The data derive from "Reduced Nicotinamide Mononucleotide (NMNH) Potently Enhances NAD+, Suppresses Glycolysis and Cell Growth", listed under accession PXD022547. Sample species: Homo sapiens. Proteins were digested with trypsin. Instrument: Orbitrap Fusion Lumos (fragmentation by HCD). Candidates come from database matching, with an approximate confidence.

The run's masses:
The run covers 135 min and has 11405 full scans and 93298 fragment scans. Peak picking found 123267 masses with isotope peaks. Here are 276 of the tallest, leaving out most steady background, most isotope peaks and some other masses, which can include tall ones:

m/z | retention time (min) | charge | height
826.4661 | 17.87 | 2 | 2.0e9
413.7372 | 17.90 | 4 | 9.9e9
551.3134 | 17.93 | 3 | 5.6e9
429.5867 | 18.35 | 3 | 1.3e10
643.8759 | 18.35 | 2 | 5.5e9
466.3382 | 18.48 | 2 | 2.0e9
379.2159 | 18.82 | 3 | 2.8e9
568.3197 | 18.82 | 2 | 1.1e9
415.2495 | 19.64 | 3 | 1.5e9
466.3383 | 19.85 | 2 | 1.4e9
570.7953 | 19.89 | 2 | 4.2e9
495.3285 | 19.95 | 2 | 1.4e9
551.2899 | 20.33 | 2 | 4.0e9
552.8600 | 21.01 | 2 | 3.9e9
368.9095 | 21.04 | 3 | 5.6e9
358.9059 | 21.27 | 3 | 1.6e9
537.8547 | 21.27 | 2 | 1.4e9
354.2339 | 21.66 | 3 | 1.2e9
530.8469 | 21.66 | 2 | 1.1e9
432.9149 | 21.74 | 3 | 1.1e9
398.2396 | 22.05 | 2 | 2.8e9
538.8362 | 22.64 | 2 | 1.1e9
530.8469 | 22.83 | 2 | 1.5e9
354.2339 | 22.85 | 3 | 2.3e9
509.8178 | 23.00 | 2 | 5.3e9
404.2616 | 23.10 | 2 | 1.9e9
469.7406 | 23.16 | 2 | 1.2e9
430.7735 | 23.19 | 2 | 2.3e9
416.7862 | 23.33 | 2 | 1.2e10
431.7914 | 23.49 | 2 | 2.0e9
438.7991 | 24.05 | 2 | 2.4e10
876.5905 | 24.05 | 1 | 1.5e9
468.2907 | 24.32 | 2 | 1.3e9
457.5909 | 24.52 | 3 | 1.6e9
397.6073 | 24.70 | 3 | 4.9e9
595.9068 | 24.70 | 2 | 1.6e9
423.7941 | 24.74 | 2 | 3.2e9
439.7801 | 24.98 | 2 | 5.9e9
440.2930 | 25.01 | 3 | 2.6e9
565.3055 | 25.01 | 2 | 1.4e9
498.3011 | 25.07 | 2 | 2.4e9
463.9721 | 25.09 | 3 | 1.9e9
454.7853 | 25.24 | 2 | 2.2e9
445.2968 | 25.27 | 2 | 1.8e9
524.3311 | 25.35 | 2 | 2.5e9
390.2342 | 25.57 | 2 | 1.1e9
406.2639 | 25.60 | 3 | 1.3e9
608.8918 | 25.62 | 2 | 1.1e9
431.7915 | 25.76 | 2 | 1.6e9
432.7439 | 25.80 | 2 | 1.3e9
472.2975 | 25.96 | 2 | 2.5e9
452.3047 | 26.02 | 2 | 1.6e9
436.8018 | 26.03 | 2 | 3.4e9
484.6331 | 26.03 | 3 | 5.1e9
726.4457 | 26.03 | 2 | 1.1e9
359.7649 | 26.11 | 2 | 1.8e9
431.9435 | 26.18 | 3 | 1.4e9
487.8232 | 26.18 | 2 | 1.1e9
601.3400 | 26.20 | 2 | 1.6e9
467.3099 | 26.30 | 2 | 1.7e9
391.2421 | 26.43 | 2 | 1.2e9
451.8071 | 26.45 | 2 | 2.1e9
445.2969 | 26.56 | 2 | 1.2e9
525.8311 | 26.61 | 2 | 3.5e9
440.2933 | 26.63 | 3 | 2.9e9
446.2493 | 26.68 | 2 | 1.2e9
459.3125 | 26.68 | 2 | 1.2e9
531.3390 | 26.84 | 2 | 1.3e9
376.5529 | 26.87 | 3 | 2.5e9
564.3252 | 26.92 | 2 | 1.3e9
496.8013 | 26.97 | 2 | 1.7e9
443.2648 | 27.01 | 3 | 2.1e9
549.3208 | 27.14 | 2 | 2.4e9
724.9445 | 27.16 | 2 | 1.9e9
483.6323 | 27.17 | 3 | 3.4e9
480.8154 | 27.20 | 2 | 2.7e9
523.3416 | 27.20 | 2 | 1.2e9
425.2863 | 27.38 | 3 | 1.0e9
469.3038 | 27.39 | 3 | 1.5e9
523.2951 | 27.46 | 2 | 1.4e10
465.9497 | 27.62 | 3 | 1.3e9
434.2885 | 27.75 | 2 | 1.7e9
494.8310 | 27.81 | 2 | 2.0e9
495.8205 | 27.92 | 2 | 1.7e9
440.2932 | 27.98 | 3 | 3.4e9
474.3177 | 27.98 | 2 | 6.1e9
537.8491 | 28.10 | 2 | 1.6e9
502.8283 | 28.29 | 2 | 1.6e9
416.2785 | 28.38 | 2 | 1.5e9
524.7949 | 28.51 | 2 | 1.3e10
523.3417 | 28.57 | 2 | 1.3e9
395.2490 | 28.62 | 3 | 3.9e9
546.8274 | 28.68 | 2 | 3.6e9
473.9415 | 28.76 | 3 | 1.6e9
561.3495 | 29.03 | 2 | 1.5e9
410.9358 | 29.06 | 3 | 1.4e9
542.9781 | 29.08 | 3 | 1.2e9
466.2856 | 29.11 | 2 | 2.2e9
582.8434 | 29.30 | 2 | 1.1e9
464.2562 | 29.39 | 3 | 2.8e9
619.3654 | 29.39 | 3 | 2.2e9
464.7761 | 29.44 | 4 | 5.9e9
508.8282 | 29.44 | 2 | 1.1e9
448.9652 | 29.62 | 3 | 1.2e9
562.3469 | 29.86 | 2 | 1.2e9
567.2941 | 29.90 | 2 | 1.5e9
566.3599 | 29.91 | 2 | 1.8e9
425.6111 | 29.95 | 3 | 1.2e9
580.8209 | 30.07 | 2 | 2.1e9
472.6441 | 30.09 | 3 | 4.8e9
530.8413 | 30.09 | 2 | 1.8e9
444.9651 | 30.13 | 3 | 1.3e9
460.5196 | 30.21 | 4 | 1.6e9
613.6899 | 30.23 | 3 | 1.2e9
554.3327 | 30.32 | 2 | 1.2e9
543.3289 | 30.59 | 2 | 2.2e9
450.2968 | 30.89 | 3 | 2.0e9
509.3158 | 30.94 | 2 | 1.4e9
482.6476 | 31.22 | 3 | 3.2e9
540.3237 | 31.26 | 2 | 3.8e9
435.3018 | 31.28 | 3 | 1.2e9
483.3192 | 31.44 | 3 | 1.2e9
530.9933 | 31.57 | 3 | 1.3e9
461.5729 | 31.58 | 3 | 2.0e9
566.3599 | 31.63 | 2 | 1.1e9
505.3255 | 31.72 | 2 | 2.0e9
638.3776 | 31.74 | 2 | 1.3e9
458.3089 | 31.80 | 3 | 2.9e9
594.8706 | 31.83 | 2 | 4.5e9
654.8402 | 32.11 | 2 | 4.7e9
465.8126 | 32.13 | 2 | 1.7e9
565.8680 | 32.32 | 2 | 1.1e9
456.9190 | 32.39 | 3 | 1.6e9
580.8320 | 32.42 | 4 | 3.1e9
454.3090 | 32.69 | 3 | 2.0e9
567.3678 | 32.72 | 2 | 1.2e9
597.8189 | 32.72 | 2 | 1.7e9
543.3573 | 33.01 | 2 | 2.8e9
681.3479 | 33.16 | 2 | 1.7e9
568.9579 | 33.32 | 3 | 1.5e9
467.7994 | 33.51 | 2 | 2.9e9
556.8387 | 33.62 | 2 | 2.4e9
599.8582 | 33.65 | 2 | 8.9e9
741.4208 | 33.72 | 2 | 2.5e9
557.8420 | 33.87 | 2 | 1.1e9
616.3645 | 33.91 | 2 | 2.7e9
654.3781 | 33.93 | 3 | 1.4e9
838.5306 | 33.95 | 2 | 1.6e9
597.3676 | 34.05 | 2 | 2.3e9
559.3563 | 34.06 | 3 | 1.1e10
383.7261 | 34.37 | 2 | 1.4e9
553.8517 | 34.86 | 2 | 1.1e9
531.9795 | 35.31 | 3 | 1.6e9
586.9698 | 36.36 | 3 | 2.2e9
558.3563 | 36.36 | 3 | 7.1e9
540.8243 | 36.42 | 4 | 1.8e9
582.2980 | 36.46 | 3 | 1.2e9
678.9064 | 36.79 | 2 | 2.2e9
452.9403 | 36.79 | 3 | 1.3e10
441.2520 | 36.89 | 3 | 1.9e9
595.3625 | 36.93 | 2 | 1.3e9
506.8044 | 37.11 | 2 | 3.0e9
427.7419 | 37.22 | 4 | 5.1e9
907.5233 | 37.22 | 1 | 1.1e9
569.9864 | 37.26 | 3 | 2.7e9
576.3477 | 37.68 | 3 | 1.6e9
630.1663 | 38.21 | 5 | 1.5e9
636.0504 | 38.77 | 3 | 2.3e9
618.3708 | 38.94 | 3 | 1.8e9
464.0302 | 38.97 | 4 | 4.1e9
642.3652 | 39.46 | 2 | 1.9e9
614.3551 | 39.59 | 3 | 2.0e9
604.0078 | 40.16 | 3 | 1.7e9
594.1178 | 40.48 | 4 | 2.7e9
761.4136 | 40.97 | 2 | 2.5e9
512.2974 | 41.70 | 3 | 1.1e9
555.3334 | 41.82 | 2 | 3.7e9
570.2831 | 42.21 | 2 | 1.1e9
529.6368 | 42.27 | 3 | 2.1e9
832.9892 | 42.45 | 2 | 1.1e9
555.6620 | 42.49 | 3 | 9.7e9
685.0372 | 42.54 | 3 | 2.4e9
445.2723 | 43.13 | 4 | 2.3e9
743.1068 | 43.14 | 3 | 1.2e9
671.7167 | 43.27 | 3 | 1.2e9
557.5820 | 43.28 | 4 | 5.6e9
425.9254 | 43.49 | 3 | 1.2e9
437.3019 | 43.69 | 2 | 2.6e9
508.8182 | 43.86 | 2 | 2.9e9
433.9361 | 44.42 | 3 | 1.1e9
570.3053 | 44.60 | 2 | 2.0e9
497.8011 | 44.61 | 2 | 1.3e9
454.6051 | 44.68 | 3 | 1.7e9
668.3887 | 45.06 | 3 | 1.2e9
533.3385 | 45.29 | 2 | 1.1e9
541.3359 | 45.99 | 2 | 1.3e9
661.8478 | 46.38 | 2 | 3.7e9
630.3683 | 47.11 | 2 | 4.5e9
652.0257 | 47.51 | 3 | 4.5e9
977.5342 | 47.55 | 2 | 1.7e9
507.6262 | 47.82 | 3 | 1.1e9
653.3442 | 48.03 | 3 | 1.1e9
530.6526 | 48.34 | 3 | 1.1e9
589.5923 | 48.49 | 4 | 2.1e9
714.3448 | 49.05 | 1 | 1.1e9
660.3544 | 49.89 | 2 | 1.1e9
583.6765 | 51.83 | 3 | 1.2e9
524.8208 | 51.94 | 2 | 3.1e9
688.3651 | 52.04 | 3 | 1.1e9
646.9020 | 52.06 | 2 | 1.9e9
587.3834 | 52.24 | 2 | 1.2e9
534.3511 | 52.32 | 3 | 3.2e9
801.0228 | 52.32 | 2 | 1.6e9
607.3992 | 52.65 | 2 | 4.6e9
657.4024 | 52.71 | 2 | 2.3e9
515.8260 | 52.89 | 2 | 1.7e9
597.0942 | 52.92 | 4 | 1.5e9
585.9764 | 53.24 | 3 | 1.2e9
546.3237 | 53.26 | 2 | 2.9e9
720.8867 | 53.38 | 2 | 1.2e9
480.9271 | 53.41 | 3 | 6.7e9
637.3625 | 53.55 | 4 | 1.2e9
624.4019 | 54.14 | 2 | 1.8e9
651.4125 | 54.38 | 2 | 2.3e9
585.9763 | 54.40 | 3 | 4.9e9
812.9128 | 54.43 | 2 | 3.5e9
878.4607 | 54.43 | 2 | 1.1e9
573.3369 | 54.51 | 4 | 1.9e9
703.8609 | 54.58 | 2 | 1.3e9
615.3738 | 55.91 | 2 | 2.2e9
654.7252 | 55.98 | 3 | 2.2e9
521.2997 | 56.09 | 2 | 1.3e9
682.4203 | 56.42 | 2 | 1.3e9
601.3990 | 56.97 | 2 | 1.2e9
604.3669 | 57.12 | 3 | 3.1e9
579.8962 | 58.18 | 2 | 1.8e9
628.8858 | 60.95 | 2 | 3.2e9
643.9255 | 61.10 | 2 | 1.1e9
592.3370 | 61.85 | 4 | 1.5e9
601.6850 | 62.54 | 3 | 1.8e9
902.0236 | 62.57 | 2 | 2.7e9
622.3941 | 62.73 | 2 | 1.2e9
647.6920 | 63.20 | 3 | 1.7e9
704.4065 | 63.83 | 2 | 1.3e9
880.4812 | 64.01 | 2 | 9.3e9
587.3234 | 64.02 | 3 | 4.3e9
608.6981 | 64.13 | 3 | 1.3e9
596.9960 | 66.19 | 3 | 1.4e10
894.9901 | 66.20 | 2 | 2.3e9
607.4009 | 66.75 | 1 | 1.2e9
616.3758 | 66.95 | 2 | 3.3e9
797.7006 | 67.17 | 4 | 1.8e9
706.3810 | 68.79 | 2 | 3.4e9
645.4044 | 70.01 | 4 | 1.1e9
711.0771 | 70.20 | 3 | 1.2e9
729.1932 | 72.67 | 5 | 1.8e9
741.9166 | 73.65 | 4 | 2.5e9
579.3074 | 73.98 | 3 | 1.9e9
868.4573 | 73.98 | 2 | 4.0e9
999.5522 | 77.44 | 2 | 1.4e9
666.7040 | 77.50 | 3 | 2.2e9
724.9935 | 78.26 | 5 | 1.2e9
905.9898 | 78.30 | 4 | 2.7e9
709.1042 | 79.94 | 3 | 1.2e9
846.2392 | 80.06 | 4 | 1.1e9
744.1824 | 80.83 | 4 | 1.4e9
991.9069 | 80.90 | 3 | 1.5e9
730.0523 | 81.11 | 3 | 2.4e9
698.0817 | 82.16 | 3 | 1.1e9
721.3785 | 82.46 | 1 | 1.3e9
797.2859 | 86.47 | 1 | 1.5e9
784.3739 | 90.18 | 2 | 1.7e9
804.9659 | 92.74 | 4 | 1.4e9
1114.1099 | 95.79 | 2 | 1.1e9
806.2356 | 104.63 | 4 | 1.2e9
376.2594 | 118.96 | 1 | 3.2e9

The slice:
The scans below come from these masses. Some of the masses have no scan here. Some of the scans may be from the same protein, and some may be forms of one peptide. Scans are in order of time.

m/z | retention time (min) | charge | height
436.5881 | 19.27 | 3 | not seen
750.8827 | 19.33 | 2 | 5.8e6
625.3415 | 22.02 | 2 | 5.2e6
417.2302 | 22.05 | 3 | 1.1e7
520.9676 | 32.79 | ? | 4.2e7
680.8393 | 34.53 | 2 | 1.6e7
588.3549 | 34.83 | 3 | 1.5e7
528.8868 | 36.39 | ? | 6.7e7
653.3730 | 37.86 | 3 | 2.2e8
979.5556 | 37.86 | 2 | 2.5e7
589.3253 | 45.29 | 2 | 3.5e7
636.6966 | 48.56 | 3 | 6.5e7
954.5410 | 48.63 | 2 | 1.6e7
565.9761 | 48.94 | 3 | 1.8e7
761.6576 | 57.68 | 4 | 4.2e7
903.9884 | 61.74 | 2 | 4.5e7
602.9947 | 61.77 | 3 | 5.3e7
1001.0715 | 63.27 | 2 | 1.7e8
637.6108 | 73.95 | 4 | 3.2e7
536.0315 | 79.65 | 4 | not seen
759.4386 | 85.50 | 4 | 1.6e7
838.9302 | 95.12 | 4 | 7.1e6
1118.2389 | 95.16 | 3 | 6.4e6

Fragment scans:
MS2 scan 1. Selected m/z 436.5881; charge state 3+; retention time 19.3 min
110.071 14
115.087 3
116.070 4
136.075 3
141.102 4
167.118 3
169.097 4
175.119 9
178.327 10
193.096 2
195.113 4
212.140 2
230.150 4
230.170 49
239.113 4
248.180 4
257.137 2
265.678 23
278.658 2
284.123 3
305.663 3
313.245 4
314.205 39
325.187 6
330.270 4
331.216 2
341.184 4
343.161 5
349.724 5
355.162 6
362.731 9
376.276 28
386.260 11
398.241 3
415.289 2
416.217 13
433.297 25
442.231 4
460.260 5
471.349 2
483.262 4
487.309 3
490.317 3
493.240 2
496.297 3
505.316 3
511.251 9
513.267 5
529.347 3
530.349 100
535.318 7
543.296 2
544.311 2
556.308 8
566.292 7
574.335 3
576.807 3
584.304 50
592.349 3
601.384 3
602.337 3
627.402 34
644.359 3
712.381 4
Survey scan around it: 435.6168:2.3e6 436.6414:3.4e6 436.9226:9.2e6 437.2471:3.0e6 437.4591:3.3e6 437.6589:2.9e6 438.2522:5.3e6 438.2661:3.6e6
Annotated peaks: nothing assigned
Best hit: none found

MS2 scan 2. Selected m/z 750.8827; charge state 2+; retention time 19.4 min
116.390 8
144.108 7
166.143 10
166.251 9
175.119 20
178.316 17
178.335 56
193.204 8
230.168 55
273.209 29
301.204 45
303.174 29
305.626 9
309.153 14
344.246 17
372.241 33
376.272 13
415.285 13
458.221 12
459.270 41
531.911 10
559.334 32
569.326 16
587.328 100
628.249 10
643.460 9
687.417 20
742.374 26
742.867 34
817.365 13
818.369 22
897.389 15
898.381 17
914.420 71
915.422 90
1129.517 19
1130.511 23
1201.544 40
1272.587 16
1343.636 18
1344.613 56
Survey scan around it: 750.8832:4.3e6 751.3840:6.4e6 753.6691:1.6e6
Annotated peaks: 175.12 (y_1); 303.17 (y_3); 817.37 (y_8); 914.42 (y_9); 1129.52 (y_11); 301.20 (b_1); 372.24 (b_2); 459.27 (b_3); 587.33 (b_4); 897.39 (y_9-NH3); 569.33 (b_4-H2O); 273.21 (a_1); 344.25 (a_2); 559.33 (a_4); 309.15 (internal PPN); 230.17 (intact tag); 1130.51 (y_11+i)
Best hit: (tmt)-AASQPPNSSEAGR
Chance of being right: 99%

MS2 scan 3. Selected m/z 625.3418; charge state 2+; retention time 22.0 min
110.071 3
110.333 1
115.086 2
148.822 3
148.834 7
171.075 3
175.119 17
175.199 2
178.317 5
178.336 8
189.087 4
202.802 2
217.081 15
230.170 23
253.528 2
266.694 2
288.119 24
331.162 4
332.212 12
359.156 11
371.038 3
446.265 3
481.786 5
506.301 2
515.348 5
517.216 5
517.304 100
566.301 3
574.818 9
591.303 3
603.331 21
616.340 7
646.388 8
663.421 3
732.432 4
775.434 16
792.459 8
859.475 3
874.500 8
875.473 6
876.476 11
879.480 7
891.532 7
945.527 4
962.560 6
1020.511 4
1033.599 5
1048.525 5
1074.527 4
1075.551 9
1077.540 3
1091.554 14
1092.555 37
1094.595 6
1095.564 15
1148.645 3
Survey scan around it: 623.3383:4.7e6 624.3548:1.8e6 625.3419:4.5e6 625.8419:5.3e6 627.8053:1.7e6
Annotated peaks: 175.12 (y_1); 663.42 (y_3); 792.46 (y_4); 891.53 (y_5); 446.27 (y_5²⁺); 962.56 (y_6); 481.79 (y_6²⁺); 1033.60 (y_7); 517.30 (y_7²⁺); 574.82 (y_8²⁺); 217.08 (b_2); 288.12 (b_3); 359.16 (b_4); 515.35 (y_2-NH3); 646.39 (y_3-NH3); 775.43 (y_4-NH3); 874.50 (y_5-NH3); 945.53 (y_6-NH3); 566.30 (y_8-NH3²⁺); 189.09 (a_2); 331.16 (a_4); 616.34 (parent-H2O²⁺); 230.17 (intact tag)
Best hit: TDAAVEMK(tmt)R
Chance of being right: 99%

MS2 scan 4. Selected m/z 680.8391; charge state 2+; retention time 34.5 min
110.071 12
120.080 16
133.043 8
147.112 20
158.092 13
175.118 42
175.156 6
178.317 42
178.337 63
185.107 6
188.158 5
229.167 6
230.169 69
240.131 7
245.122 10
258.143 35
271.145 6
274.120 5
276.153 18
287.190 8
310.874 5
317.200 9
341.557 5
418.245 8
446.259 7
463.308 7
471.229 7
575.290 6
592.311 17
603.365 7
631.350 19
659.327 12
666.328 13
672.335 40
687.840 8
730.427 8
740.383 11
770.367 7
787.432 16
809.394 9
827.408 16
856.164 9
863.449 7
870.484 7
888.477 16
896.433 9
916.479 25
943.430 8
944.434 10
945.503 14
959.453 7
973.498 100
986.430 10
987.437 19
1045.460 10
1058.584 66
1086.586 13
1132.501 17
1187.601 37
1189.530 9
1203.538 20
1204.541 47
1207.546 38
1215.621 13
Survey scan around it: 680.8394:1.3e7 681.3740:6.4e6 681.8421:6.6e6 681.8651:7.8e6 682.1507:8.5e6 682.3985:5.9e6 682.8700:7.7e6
Annotated peaks: 175.12 (y_1); 943.43 (y_8); 317.20 (b_1); 418.25 (b_2); 592.31 (b_4); 986.43 (b_7); 158.09 (y_1-NH3); 245.12 (y_2-NH3); 120.08 (Imm-F); 133.04 (Imm-C(cam)); 230.17 (intact tag)
Best hit: (tmt)-STSSFSC(cam)LSR
Chance of being right: 70%

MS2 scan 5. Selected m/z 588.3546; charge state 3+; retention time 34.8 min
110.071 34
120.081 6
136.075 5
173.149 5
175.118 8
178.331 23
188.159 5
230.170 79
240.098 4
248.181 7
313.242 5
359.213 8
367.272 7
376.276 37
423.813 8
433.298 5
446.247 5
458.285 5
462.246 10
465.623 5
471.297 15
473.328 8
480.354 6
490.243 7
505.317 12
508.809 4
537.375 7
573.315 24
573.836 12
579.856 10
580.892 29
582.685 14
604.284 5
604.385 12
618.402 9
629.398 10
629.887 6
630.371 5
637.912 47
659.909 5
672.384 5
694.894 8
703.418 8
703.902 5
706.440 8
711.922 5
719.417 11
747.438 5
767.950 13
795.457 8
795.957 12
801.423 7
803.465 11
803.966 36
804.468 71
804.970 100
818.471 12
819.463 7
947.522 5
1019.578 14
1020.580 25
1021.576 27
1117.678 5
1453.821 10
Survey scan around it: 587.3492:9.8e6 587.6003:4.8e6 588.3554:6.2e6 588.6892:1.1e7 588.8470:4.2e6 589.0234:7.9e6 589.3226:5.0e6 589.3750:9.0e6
Annotated peaks: 376.28 (y_1); 505.32 (y_2); 618.40 (y_3); 747.44 (y_4); 818.47 (y_5); 446.25 (b_2); 508.81 (b_6²⁺); 582.69 (parent-NH3³⁺); 230.17 (intact tag)
Best hit: (tmt)-SEAK(tmt)AAELEK(tmt)
Chance of being right: 90%

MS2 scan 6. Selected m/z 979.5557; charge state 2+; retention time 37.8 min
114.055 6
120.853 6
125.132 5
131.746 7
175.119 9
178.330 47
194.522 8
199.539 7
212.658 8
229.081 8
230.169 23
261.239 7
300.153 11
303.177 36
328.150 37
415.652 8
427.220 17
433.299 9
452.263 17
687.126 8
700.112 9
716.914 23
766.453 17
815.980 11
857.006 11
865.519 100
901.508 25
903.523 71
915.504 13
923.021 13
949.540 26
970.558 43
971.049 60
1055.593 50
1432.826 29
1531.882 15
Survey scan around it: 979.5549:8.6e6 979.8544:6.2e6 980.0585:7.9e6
Annotated peaks: 175.12 (y_1); 303.18 (y_2); 903.52 (y_6); 1432.83 (y_9); 716.91 (y_9²⁺); 1531.88 (y_10); 766.45 (y_10²⁺); 815.98 (y_11²⁺); 865.52 (y_12²⁺); 923.02 (y_13²⁺); 114.06 (b_1); 229.08 (b_2); 328.15 (b_3); 427.22 (b_4); 1055.59 (b_8); 857.01 (y_12-NH3²⁺); 300.15 (a_3); 970.56 (parent-H2O²⁺); 971.05 (parent-NH3²⁺); 230.17 (intact tag)
Best hit: (ac)-ADVVVGK(tmt)DK(tmt)GGEQR
Chance of being right: 99%

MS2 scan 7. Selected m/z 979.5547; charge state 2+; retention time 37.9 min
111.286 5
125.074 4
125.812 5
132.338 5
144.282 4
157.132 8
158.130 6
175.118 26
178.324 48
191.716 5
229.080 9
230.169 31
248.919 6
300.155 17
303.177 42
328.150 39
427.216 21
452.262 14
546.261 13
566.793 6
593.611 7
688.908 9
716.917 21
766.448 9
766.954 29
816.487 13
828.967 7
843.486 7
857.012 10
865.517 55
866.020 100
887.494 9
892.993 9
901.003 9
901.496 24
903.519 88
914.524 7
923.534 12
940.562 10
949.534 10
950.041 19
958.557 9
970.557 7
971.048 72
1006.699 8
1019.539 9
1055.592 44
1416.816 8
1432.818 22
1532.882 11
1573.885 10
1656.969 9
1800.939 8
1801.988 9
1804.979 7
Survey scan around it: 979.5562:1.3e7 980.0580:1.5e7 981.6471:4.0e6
Same precursor as scan 6 and at about the same time. The peaks in common include that scan's b_8, y_1, y_2, y_6, y_9, y_9²⁺, y_10²⁺ and y_12²⁺.
Annotated peaks: 175.12 (y_1); 303.18 (y_2); 546.26 (y_5); 903.52 (y_6); 1432.82 (y_9); 716.92 (y_9²⁺); 766.45 (y_10²⁺); 865.52 (y_12²⁺); 229.08 (b_2); 328.15 (b_3); 427.22 (b_4); 940.56 (b_7); 1055.59 (b_8); 857.01 (y_12-NH3²⁺); 914.52 (y_13-NH3²⁺); 923.53 (b_7-NH3); 300.16 (a_3); 970.56 (parent-H2O²⁺); 971.05 (parent-NH3²⁺); 230.17 (intact tag); 866.02 (y_12²⁺+i)
Best hit: (ac)-ADVVVGK(tmt)DK(tmt)GGEQR
Chance of being right: 99%

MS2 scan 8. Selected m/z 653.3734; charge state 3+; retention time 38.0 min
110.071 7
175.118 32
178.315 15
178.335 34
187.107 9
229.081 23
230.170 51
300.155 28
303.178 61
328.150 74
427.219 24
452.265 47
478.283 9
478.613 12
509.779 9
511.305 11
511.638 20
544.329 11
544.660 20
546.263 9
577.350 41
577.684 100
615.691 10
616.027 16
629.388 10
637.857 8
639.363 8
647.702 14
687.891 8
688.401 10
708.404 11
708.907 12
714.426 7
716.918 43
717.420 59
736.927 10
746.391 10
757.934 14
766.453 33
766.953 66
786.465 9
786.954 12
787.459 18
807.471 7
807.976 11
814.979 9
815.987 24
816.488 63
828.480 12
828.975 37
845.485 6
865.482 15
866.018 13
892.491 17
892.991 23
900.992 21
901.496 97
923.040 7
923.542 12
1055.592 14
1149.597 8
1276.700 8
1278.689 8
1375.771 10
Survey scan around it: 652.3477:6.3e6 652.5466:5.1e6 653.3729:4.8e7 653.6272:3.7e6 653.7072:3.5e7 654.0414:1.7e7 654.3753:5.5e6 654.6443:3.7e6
Same neutral mass as scan 6, at another charge and at about the same time. The peaks in common include scan 6's b_4, b_8, y_1, y_2, y_9²⁺, y_10²⁺, y_11²⁺ and y_13²⁺.
Annotated peaks: 175.12 (y_1); 303.18 (y_2); 546.26 (y_5); 452.27 (y_6²⁺); 509.78 (y_7²⁺); 688.40 (y_8²⁺); 716.92 (y_9²⁺); 766.45 (y_10²⁺); 815.99 (y_11²⁺); 544.33 (y_11³⁺); 577.35 (y_12³⁺); 923.04 (y_13²⁺); 615.69 (y_13³⁺); 229.08 (b_2); 328.15 (b_3); 427.22 (b_4); 1055.59 (b_8); 828.48 (b_12²⁺); 892.49 (b_13²⁺); 708.40 (y_9-NH3²⁺); 757.93 (y_10-NH3²⁺); 807.47 (y_11-NH3²⁺); 923.54 (b_7-NH3); 300.16 (a_3); 647.70 (parent-NH3³⁺); 230.17 (intact tag); 544.66 (y_11³⁺+i); 616.03 (y_13³⁺+i); 708.91 (y_9-NH3²⁺+i); 717.42 (y_9²⁺+i); 807.98 (y_11-NH3²⁺+i); 892.99 (b_13²⁺+i)
Best hit: (ac)-ADVVVGK(tmt)DK(tmt)GGEQR
Chance of being right: 99%

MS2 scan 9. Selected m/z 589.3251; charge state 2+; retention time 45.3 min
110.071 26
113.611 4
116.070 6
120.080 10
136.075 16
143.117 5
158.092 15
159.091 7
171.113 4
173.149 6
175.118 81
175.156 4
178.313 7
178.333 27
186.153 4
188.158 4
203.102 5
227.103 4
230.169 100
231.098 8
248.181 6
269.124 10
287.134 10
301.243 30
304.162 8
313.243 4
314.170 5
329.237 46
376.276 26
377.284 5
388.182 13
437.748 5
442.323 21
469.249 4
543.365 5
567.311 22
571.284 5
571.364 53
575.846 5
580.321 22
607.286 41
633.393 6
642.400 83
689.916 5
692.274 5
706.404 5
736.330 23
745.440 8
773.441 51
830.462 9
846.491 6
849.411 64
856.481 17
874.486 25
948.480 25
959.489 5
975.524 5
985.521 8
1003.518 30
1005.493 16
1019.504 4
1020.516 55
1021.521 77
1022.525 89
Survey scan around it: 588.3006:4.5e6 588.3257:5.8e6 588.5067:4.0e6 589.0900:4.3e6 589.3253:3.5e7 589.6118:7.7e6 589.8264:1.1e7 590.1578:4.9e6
Annotated peaks: 175.12 (y_1); 304.16 (y_2); 607.29 (y_5); 736.33 (y_6); 849.41 (y_7); 329.24 (b_1); 442.32 (b_2); 571.36 (b_3); 642.40 (b_4); 773.44 (b_5); 874.49 (b_6); 158.09 (y_1-NH3); 287.13 (y_2-NH3); 388.18 (y_3-NH3); 856.48 (b_6-H2O); 985.52 (b_7-H2O); 301.24 (a_1); 543.37 (a_3); 745.44 (a_5); 846.49 (a_6); 580.32 (parent-H2O²⁺); 203.10 (internal TE-CO); 231.10 (internal TE); 314.17 (internal LEA); 230.17 (intact tag)
Best hit: (tmt)-VLEAMTER
Chance of being right: 99%

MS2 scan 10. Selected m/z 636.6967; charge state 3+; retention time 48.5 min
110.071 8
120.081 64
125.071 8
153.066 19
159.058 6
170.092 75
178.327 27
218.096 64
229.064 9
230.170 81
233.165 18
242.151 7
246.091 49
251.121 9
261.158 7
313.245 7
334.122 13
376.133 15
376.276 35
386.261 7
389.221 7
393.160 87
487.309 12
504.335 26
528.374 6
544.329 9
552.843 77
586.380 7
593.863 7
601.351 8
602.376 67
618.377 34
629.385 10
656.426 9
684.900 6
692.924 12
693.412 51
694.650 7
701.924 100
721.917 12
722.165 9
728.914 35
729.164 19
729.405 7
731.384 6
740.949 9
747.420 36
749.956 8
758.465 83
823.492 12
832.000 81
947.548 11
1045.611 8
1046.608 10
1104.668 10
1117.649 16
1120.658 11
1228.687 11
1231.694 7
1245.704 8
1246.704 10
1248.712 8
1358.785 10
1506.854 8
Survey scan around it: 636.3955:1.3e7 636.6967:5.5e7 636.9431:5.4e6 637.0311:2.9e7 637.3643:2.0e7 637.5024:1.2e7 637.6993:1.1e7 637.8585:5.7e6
Annotated peaks: 376.28 (y_1); 504.34 (y_2); 618.38 (y_3); 747.42 (y_4); 1104.67 (y_5); 552.84 (y_5²⁺); 602.38 (y_6²⁺); 701.92 (y_8²⁺); 758.47 (y_9²⁺); 832.00 (y_10²⁺); 246.09 (b_2); 393.16 (b_3); 487.31 (y_2-NH3); 601.35 (y_3-NH3); 729.41 (y_4-H2O); 544.33 (y_5-NH3²⁺); 593.86 (y_6-NH3²⁺); 629.39 (y_7-NH3²⁺); 692.92 (y_8-H2O²⁺); 693.41 (y_8-NH3²⁺); 749.96 (y_9-NH3²⁺); 823.49 (y_10-NH3²⁺); 229.06 (b_2-NH3); 376.13 (b_3-NH3); 218.10 (a_2); 233.17 (internal FL-CO); 242.15 (internal LQ); 261.16 (internal FL); 389.22 (internal FLQ); 528.37 (internal AVK(tmt)); 586.38 (internal VK(tmt)E); 656.43 (internal QAVK(tmt)); 120.08 (Imm-F); 230.17 (intact tag)
Best hit: NMFLQAVK(tmt)ENQK(tmt)
Chance of being right: 99%

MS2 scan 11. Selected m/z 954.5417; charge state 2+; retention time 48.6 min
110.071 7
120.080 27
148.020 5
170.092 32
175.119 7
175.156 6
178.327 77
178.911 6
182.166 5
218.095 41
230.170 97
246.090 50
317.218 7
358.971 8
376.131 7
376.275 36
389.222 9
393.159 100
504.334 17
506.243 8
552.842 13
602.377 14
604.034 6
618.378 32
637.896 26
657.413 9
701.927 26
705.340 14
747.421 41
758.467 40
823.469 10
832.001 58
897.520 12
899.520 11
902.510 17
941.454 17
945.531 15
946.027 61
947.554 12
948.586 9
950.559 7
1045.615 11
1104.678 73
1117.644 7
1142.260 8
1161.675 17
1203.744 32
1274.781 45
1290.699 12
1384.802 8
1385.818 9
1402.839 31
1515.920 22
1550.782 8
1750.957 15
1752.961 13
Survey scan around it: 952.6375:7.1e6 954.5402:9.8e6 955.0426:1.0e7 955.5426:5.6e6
Same neutral mass as scan 10, in a different charge state and at about the same time. The peaks in common include that scan's y_2, y_3, y_4, y_5, y_6²⁺, y_8²⁺, y_9²⁺ and y_10²⁺.
Annotated peaks: 376.28 (y_1); 504.33 (y_2); 618.38 (y_3); 747.42 (y_4); 1104.68 (y_5); 1203.74 (y_6); 602.38 (y_6²⁺); 1274.78 (y_7); 637.90 (y_7²⁺); 1402.84 (y_8); 701.93 (y_8²⁺); 1515.92 (y_9); 758.47 (y_9²⁺); 832.00 (y_10²⁺); 897.52 (y_11²⁺); 246.09 (b_2); 393.16 (b_3); 506.24 (b_4); 705.34 (b_6); 1161.68 (b_8); 1290.70 (b_9); 1385.82 (y_8-NH3); 376.13 (b_3-NH3); 218.10 (a_2); 945.53 (parent-H2O²⁺); 946.03 (parent-NH3²⁺); 657.41 (internal AVK(tmt)E); 120.08 (Imm-F); 230.17 (intact tag)
Best hit: NMFLQAVK(tmt)ENQK(tmt)
Chance of being right: 99%

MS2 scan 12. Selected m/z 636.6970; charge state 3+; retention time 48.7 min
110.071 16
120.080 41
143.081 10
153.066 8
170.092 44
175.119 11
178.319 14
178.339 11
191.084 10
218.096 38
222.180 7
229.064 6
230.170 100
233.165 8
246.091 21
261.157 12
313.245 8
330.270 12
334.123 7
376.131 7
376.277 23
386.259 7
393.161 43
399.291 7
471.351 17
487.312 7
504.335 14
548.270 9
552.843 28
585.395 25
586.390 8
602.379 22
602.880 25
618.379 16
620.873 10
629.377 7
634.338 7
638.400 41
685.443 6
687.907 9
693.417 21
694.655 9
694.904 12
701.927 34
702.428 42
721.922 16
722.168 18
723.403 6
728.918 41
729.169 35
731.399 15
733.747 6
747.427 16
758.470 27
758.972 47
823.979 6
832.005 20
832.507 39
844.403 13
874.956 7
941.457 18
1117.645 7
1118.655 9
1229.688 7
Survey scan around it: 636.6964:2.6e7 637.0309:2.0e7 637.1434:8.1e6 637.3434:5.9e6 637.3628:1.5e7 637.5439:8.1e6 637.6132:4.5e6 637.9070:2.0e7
Same neutral mass as scan 11, in a different charge state and at about the same time. The peaks in common include scan 11's y_1, y_2, y_3, y_4, y_6²⁺, y_8²⁺, y_9²⁺ and y_10²⁺.
Annotated peaks: 376.28 (y_1); 504.34 (y_2); 618.38 (y_3); 747.43 (y_4); 552.84 (y_5²⁺); 602.38 (y_6²⁺); 701.93 (y_8²⁺); 758.47 (y_9²⁺); 832.01 (y_10²⁺); 246.09 (b_2); 393.16 (b_3); 487.31 (y_2-NH3); 629.38 (y_7-NH3²⁺); 693.42 (y_8-NH3²⁺); 229.06 (b_2-NH3); 376.13 (b_3-NH3); 218.10 (a_2); 120.08 (Imm-F); 230.17 (intact tag); 602.88 (y_6²⁺+i); 702.43 (y_8²⁺+i); 758.97 (y_9²⁺+i); 832.51 (y_10²⁺+i)
Best hit: NMFLQAVK(tmt)ENQK(tmt)
Chance of being right: 99%

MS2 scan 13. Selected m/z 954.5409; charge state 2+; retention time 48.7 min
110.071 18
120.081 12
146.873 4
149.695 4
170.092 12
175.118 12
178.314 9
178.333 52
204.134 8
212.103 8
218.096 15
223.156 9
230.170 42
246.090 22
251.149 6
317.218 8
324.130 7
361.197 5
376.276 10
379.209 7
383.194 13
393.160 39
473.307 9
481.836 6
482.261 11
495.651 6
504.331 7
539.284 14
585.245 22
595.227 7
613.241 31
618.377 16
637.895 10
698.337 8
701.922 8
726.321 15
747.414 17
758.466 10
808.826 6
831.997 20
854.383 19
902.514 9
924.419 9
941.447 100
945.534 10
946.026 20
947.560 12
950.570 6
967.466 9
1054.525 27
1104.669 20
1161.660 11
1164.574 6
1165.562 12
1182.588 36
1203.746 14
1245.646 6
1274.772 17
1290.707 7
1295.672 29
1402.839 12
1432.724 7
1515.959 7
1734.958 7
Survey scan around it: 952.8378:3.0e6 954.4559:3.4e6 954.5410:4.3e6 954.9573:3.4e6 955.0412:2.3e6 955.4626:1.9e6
Same neutral mass as scan 10, in a different charge state and at about the same time. Shared peaks include scan 10's y_1, y_2, y_3, y_4, y_5, y_8²⁺, y_9²⁺ and y_10²⁺.
Annotated peaks: 376.28 (y_1); 504.33 (y_2); 618.38 (y_3); 747.41 (y_4); 1104.67 (y_5); 1203.75 (y_6); 1274.77 (y_7); 637.90 (y_7²⁺); 1402.84 (y_8); 701.92 (y_8²⁺); 758.47 (y_9²⁺); 832.00 (y_10²⁺); 246.09 (b_2); 393.16 (b_3); 1161.66 (b_8); 1290.71 (b_9); 218.10 (a_2); 945.53 (parent-H2O²⁺); 946.03 (parent-NH3²⁺); 120.08 (Imm-F); 230.17 (intact tag)
Best hit: NMFLQAVK(tmt)ENQK(tmt)
Chance of being right: 99%

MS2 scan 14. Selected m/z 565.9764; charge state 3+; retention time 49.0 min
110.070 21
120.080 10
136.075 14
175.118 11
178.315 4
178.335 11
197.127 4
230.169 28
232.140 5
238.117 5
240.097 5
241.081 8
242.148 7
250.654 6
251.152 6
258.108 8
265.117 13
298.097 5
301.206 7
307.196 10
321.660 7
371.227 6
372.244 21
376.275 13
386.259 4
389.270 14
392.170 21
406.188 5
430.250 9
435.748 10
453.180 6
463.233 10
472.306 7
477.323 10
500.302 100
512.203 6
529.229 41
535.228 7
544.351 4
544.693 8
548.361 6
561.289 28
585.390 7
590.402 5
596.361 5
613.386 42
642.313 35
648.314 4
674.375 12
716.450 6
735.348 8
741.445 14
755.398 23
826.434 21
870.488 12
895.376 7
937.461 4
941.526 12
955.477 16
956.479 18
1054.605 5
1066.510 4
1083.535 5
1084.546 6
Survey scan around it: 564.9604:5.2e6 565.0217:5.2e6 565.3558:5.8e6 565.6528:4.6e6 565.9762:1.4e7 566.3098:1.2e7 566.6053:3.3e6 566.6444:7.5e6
Annotated peaks: 175.12 (y_1); 232.14 (y_2); 392.17 (y_3); 529.23 (y_4); 265.12 (y_4²⁺); 642.31 (y_5); 321.66 (y_5²⁺); 755.40 (y_6); 826.43 (y_7); 955.48 (y_8); 1083.54 (y_9); 301.21 (b_1); 372.24 (b_2); 500.30 (b_3); 613.39 (b_4); 741.45 (b_5); 870.49 (b_6); 941.53 (b_7); 1054.61 (b_8); 512.20 (y_4-NH3); 937.46 (y_8-H2O); 1066.51 (y_9-NH3); 596.36 (b_4-NH3); 472.31 (a_3); 585.39 (a_4); 240.10 (internal QE-H2O); 242.15 (internal QL); 251.15 (internal LH); 258.11 (internal QE); 298.10 (internal HC(cam)); 110.07 (Imm-H); 230.17 (intact tag); 956.48 (y_8+i); 1084.55 (y_9+i)
Best hit: (tmt)-AAQLQEALLHC(cam)GR
Chance of being right: 99%

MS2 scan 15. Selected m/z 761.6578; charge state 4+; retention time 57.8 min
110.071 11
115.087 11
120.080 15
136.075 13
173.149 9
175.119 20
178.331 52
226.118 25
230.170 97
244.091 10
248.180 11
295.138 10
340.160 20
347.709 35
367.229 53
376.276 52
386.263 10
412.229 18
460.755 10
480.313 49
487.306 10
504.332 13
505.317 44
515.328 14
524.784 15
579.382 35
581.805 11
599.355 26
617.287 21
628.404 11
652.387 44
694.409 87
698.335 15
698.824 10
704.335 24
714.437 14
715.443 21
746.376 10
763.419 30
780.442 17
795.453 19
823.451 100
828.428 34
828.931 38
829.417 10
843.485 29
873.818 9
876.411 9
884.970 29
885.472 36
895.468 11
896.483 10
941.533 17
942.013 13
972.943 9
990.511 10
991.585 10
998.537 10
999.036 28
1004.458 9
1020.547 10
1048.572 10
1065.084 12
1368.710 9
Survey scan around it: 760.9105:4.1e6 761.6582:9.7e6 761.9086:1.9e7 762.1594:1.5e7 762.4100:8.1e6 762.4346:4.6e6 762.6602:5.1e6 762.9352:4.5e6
Annotated peaks: nothing assigned
Best hit: unidentified

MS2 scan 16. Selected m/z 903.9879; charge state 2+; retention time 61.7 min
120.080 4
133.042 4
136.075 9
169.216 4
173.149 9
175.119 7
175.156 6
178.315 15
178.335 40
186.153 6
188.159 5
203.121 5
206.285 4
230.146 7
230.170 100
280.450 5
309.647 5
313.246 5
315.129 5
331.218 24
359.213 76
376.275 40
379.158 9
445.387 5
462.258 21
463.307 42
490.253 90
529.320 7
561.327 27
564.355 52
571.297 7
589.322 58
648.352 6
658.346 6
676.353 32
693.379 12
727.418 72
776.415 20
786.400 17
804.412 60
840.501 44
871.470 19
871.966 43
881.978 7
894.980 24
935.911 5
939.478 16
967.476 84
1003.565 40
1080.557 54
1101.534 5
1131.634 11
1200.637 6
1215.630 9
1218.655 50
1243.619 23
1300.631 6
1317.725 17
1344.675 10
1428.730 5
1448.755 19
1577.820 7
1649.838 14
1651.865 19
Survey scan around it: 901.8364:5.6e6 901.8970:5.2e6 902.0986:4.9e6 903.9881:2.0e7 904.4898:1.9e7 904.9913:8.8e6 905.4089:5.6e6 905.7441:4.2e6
Annotated peaks: 376.28 (y_1); 463.31 (y_2); 564.36 (y_3); 727.42 (y_4); 840.50 (y_5); 1003.57 (y_6); 1131.63 (y_7); 1218.66 (y_8); 1317.73 (y_9); 1448.76 (y_10); 359.21 (b_1); 490.25 (b_2); 589.32 (b_3); 676.35 (b_4); 804.41 (b_5); 967.48 (b_6); 1080.56 (b_7); 1243.62 (b_8); 1344.68 (b_9); 1200.64 (y_8-H2O); 658.35 (b_4-H2O); 786.40 (b_5-H2O); 331.22 (a_1); 462.26 (a_2); 561.33 (a_3); 776.42 (a_5); 939.48 (a_6); 1215.63 (a_8); 894.98 (parent-H2O²⁺); 379.16 (internal SQY); 136.08 (Imm-Y); 230.17 (intact tag)
Best hit: (tmt)-EMVSQYLYTSK(tmt)
Chance of being right: 99%

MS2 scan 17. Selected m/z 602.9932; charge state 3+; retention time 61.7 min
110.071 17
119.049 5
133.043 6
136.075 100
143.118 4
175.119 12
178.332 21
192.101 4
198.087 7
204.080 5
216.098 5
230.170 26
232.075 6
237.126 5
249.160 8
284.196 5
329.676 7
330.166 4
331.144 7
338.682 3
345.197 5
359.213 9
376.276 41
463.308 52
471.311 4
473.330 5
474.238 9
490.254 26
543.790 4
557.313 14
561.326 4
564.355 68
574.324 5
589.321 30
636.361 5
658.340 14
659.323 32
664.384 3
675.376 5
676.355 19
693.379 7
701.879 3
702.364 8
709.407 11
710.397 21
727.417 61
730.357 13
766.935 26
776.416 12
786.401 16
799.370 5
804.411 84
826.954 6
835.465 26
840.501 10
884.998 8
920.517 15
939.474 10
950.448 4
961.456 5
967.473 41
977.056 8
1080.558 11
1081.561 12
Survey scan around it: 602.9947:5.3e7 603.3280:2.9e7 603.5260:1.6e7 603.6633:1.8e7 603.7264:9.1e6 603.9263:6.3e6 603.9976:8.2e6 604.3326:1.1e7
The same neutral mass as scan 16, at another charge and at about the same time. Shared peaks include that scan's b_5, b_6, b_7, y_1, y_2, y_3, y_4 and y_5.
Annotated peaks: 376.28 (y_1); 463.31 (y_2); 564.36 (y_3); 727.42 (y_4); 840.50 (y_5); 359.21 (b_1); 490.25 (b_2); 589.32 (b_3); 676.36 (b_4); 804.41 (b_5); 967.47 (b_6); 1080.56 (b_7); 709.41 (y_4-H2O); 710.40 (y_4-NH3); 557.31 (y_7-H2O²⁺); 658.34 (b_4-H2O); 786.40 (b_5-H2O); 950.45 (b_6-NH3); 561.33 (a_3); 776.42 (a_5); 939.47 (a_6); 198.09 (internal SQ-H2O); 216.10 (internal SQ); 136.08 (Imm-Y); 230.17 (intact tag); 1081.56 (b_7+i)
Best hit: (tmt)-EMVSQYLYTSK(tmt)
Chance of being right: 99%

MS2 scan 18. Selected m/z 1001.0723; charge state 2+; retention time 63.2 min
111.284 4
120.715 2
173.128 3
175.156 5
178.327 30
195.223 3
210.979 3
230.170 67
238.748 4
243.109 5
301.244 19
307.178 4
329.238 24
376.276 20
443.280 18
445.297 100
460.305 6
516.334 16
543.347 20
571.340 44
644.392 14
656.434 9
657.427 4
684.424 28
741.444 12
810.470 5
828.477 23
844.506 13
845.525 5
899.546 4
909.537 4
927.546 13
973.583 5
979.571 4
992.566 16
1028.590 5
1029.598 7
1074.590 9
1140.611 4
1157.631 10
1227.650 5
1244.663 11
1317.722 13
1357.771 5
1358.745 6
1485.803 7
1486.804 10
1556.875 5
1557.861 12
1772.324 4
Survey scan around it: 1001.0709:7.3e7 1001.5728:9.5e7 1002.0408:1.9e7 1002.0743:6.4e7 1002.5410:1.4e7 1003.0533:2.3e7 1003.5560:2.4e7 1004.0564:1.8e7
Annotated peaks: nothing assigned
Best hit: no peptide assigned

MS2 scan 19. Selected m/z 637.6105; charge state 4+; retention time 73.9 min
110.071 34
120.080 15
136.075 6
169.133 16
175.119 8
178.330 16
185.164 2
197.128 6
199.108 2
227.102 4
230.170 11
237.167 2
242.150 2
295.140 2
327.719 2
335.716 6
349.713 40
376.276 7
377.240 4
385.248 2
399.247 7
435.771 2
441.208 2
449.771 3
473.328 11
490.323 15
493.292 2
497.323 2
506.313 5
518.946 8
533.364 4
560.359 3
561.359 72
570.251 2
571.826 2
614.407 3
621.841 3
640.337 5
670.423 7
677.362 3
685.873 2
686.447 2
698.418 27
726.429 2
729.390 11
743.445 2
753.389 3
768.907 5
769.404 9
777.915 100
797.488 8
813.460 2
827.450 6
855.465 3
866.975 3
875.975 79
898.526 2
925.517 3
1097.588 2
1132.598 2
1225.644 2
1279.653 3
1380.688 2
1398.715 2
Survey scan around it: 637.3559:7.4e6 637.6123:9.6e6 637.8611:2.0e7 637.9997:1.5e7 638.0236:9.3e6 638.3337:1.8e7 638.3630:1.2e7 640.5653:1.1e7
Annotated peaks: 175.12 (y_1); 614.41 (y_5); 743.45 (y_6); 493.29 (y_8²⁺); 621.84 (y_10²⁺); 685.87 (y_11²⁺); 729.39 (y_12²⁺); 777.92 (y_13²⁺); 518.95 (y_13³⁺); 827.45 (y_14²⁺); 875.98 (y_15²⁺); 925.52 (y_16²⁺); 377.24 (b_1); 490.32 (b_2); 561.36 (b_3); 698.42 (b_4); 349.71 (b_4²⁺); 797.49 (b_5); 399.25 (b_5²⁺); 726.43 (y_6-NH3); 855.47 (y_7-NH3); 1097.59 (y_9-NH3); 1225.64 (y_10-NH3); 677.36 (y_11-NH3²⁺); 768.91 (y_13-H2O²⁺); 769.40 (y_13-NH3²⁺); 866.98 (y_15-H2O²⁺); 533.36 (a_3); 670.42 (a_4); 169.13 (internal VP-CO); 197.13 (internal VP); 441.21 (internal PSQQ); 570.25 (internal PSQQE); 110.07 (Imm-H); 120.08 (Imm-F); 230.17 (intact tag)
Best hit: (tmt)-FIAHVPVPSQQEIEEALVRR
Chance of being right: 99%

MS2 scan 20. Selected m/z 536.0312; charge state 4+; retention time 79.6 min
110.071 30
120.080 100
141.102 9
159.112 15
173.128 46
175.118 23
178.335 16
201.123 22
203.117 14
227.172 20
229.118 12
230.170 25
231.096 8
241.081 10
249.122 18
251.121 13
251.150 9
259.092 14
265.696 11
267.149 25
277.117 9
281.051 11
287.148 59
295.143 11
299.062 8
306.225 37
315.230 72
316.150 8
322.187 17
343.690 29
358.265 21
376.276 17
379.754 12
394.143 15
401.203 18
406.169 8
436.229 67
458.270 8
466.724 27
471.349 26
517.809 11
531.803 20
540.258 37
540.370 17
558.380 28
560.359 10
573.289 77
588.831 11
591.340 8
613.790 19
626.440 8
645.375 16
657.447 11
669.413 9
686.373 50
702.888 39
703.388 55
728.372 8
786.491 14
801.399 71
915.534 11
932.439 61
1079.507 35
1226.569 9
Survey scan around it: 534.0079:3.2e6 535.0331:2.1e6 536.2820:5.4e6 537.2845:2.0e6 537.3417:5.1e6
Annotated peaks: 175.12 (y_1); 322.19 (y_2); 436.23 (y_3); 573.29 (y_4); 287.15 (y_4²⁺); 686.37 (y_5); 343.69 (y_5²⁺); 801.40 (y_6); 401.20 (y_6²⁺); 932.44 (y_7); 466.72 (y_7²⁺); 1079.51 (y_8); 540.26 (y_8²⁺); 1226.57 (y_9); 613.79 (y_9²⁺); 471.35 (b_2); 558.38 (b_3); 657.45 (b_4); 786.49 (b_5); 915.53 (b_6); 458.27 (b_6²⁺); 531.80 (b_7²⁺); 728.37 (b_10²⁺); 227.17 (b_2-H2O²⁺); 540.37 (b_3-H2O); 173.13 (internal LS-CO); 201.12 (internal LS); 229.12 (internal VE); 231.10 (internal EE-CO); 241.08 (internal EE-H2O); 249.12 (internal EF-CO); 251.15 (internal LH); 259.09 (internal EE); 267.15 (internal FF-CO); 277.12 (internal EF); 295.14 (internal FF); 316.15 (internal SVE); 394.14 (internal FMD); 110.07 (Imm-H); 120.08 (Imm-F); 230.17 (intact tag)
Best hit: K(tmt)LSVEEFFMDLHNFR
Chance of being right: 85%
Runners-up: (tmt)-KLSVEEFFMDLHNFR [15%]
Localization is not certain.

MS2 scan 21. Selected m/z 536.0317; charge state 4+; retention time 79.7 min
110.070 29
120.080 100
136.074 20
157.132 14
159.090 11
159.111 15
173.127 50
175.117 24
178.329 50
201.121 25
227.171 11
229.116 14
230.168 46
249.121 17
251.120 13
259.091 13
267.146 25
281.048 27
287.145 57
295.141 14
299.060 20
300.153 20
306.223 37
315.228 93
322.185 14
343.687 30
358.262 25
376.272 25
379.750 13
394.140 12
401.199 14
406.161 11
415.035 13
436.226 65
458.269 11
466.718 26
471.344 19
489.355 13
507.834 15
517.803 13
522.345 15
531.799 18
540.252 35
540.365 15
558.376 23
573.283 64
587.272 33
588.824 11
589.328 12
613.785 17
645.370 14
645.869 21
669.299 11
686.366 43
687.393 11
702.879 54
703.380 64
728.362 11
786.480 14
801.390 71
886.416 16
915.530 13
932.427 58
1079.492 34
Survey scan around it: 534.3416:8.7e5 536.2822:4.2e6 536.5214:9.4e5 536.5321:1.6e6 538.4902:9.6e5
Same precursor as scan 20 and at about the same time. Recurring here: that scan's y_5²⁺, y_6, y_6²⁺, y_7, y_7²⁺, y_8, y_8²⁺ and y_9²⁺.
Annotated peaks: 175.12 (y_1); 322.19 (y_2); 436.23 (y_3); 573.28 (y_4); 287.15 (y_4²⁺); 686.37 (y_5); 343.69 (y_5²⁺); 801.39 (y_6); 401.20 (y_6²⁺); 932.43 (y_7); 466.72 (y_7²⁺); 1079.49 (y_8); 540.25 (y_8²⁺); 613.79 (y_9²⁺); 471.34 (b_2); 558.38 (b_3); 786.48 (b_5); 915.53 (b_6); 458.27 (b_6²⁺); 531.80 (b_7²⁺); 728.36 (b_10²⁺); 669.30 (y_10-H2O²⁺); 227.17 (b_2-H2O²⁺); 540.37 (b_3-H2O); 173.13 (internal LS-CO); 201.12 (internal LS); 229.12 (internal VE); 259.09 (internal EE); 267.15 (internal FF-CO); 295.14 (internal FF); 394.14 (internal FMD); 110.07 (Imm-H); 120.08 (Imm-F); 230.17 (intact tag)
Best hit: K(tmt)LSVEEFFMDLHNFR
Chance of being right: 95%

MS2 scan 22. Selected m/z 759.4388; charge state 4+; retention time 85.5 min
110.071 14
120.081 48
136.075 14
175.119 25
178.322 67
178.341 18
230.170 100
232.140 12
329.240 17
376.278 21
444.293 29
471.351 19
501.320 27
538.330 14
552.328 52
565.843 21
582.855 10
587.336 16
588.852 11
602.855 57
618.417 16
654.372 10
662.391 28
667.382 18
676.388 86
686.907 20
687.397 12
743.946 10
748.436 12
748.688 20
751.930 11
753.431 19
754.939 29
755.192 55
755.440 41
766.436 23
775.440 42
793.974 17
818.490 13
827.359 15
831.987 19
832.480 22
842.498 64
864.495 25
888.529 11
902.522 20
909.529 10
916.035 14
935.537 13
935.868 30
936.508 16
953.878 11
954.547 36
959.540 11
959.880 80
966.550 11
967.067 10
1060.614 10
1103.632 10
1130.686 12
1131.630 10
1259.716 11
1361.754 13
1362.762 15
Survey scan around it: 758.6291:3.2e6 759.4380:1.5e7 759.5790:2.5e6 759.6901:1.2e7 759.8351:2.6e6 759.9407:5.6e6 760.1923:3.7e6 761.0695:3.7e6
Annotated peaks: 175.12 (y_1); 232.14 (y_2); 444.29 (y_4); 501.32 (y_7²⁺); 1130.69 (y_8); 565.84 (y_8²⁺); 1259.72 (y_9); 686.91 (y_10²⁺); 793.97 (y_12²⁺); 842.50 (y_13²⁺); 916.04 (y_14²⁺); 966.55 (y_15²⁺); 1131.63 (y_18²⁺); 329.24 (b_1); 552.33 (b_6²⁺); 602.86 (b_7²⁺); 676.39 (b_8²⁺); 775.44 (b_10²⁺); 831.99 (b_11²⁺); 888.53 (b_12²⁺); 864.50 (b_17³⁺); 667.38 (b_8-H2O²⁺); 766.44 (b_10-H2O²⁺); 754.94 (parent-H2O⁴⁺); 755.19 (parent-NH3⁴⁺); 120.08 (Imm-F); 230.17 (intact tag); 755.44 (parent-NH3⁴⁺+i)
Best hit: (tmt)-VSK(tmt)NSETFPTILEEAK(tmt)ELVGR
Chance of being right: 99%

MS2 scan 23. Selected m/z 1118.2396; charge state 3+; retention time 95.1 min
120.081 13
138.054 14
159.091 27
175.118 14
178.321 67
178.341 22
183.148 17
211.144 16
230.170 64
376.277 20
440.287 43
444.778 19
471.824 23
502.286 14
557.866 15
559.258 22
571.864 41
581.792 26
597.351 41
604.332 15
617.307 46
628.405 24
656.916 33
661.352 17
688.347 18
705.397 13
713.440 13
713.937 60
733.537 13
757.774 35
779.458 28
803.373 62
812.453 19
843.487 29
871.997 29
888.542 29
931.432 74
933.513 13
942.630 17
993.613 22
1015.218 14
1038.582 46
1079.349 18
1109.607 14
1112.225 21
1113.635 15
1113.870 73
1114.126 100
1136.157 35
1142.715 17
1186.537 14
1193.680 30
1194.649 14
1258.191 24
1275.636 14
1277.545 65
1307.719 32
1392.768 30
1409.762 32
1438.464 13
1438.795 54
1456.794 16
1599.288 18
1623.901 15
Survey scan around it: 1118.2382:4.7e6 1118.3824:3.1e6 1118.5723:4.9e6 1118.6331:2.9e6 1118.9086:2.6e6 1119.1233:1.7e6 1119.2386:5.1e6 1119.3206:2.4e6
Annotated peaks: 376.28 (y_1); 733.54 (y_2); 993.61 (y_4); 1193.68 (y_6); 597.35 (y_6²⁺); 1409.76 (y_8); 705.40 (y_8²⁺); 1623.90 (y_10); 812.45 (y_10²⁺); 933.51 (y_12²⁺); 1038.58 (y_14²⁺); 502.29 (b_3); 617.31 (b_4); 688.35 (b_5); 803.37 (b_6); 931.43 (b_7); 1277.55 (b_9); 1392.77 (y_8-NH3); 1109.61 (y_15-H2O²⁺); 1112.23 (parent-H2O³⁺); 159.09 (Imm-W); 230.17 (intact tag)
Best hit: (tmt)-NTGDADQWC(cam)PLLETLTDAEMEK(tmt)K(tmt)
Chance of being right: 99%

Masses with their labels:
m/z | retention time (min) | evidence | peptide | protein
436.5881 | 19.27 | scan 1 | not assigned | -
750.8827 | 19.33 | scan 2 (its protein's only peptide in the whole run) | (tmt)-AASQPPNSSEAGR | EVL (rests on one peptide)
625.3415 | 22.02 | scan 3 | TDAAVEMK(tmt)R | DBN1
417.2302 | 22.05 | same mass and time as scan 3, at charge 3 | TDAAVEMK(tmt)R | DBN1
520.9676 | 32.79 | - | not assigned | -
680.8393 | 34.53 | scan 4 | (tmt)-STSSFSC(cam)LSR (uncertain) | KRT2 (or a close relative), a contaminant, if the peptide is right
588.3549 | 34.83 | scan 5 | (tmt)-SEAK(tmt)AAELEK(tmt) | DIAPH1
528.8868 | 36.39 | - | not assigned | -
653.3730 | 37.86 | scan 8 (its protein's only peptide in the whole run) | (ac)-ADVVVGK(tmt)DK(tmt)GGEQR | CHRAC1 (rests on one peptide)
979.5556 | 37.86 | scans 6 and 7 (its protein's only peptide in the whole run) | (ac)-ADVVVGK(tmt)DK(tmt)GGEQR | CHRAC1 (rests on one peptide)
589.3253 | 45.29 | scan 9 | (tmt)-VLEAMTER | DIAPH1
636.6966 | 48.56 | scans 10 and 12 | NMFLQAVK(tmt)ENQK(tmt) | DIAPH1
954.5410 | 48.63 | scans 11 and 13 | NMFLQAVK(tmt)ENQK(tmt) | DIAPH1
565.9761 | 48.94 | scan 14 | (tmt)-AAQLQEALLHC(cam)GR | DST
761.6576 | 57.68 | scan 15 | not assigned | -
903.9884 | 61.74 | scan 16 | (tmt)-EMVSQYLYTSK(tmt) | DIAPH1
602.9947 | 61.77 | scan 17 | (tmt)-EMVSQYLYTSK(tmt) | DIAPH1
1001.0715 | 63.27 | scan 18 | not assigned | -
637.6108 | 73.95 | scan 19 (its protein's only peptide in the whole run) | (tmt)-FIAHVPVPSQQEIEEALVRR | ISY1 (rests on one peptide)
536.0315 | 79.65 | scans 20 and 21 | K(tmt)LSVEEFFMDLHNFR | DIAPH1
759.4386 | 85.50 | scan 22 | (tmt)-VSK(tmt)NSETFPTILEEAK(tmt)ELVGR | DIAPH1
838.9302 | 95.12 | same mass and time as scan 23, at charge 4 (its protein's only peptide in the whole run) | (tmt)-NTGDADQWC(cam)PLLETLTDAEMEK(tmt)K(tmt) | SMARCB1 (rests on one peptide)
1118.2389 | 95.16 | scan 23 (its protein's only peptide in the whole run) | (tmt)-NTGDADQWC(cam)PLLETLTDAEMEK(tmt)K(tmt) | SMARCB1 (rests on one peptide)

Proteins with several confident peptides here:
- Scans 5, 9, 10, 11, 12, 13, 16, 17, 20, 21 and 22: 6 peptides of Protein diaphanous homolog 1 (DIAPH1, O60610). These scans cover residues 123-133, 279-286, 477-486, 1128-1154 and 1250-1270 of its 1272 residues.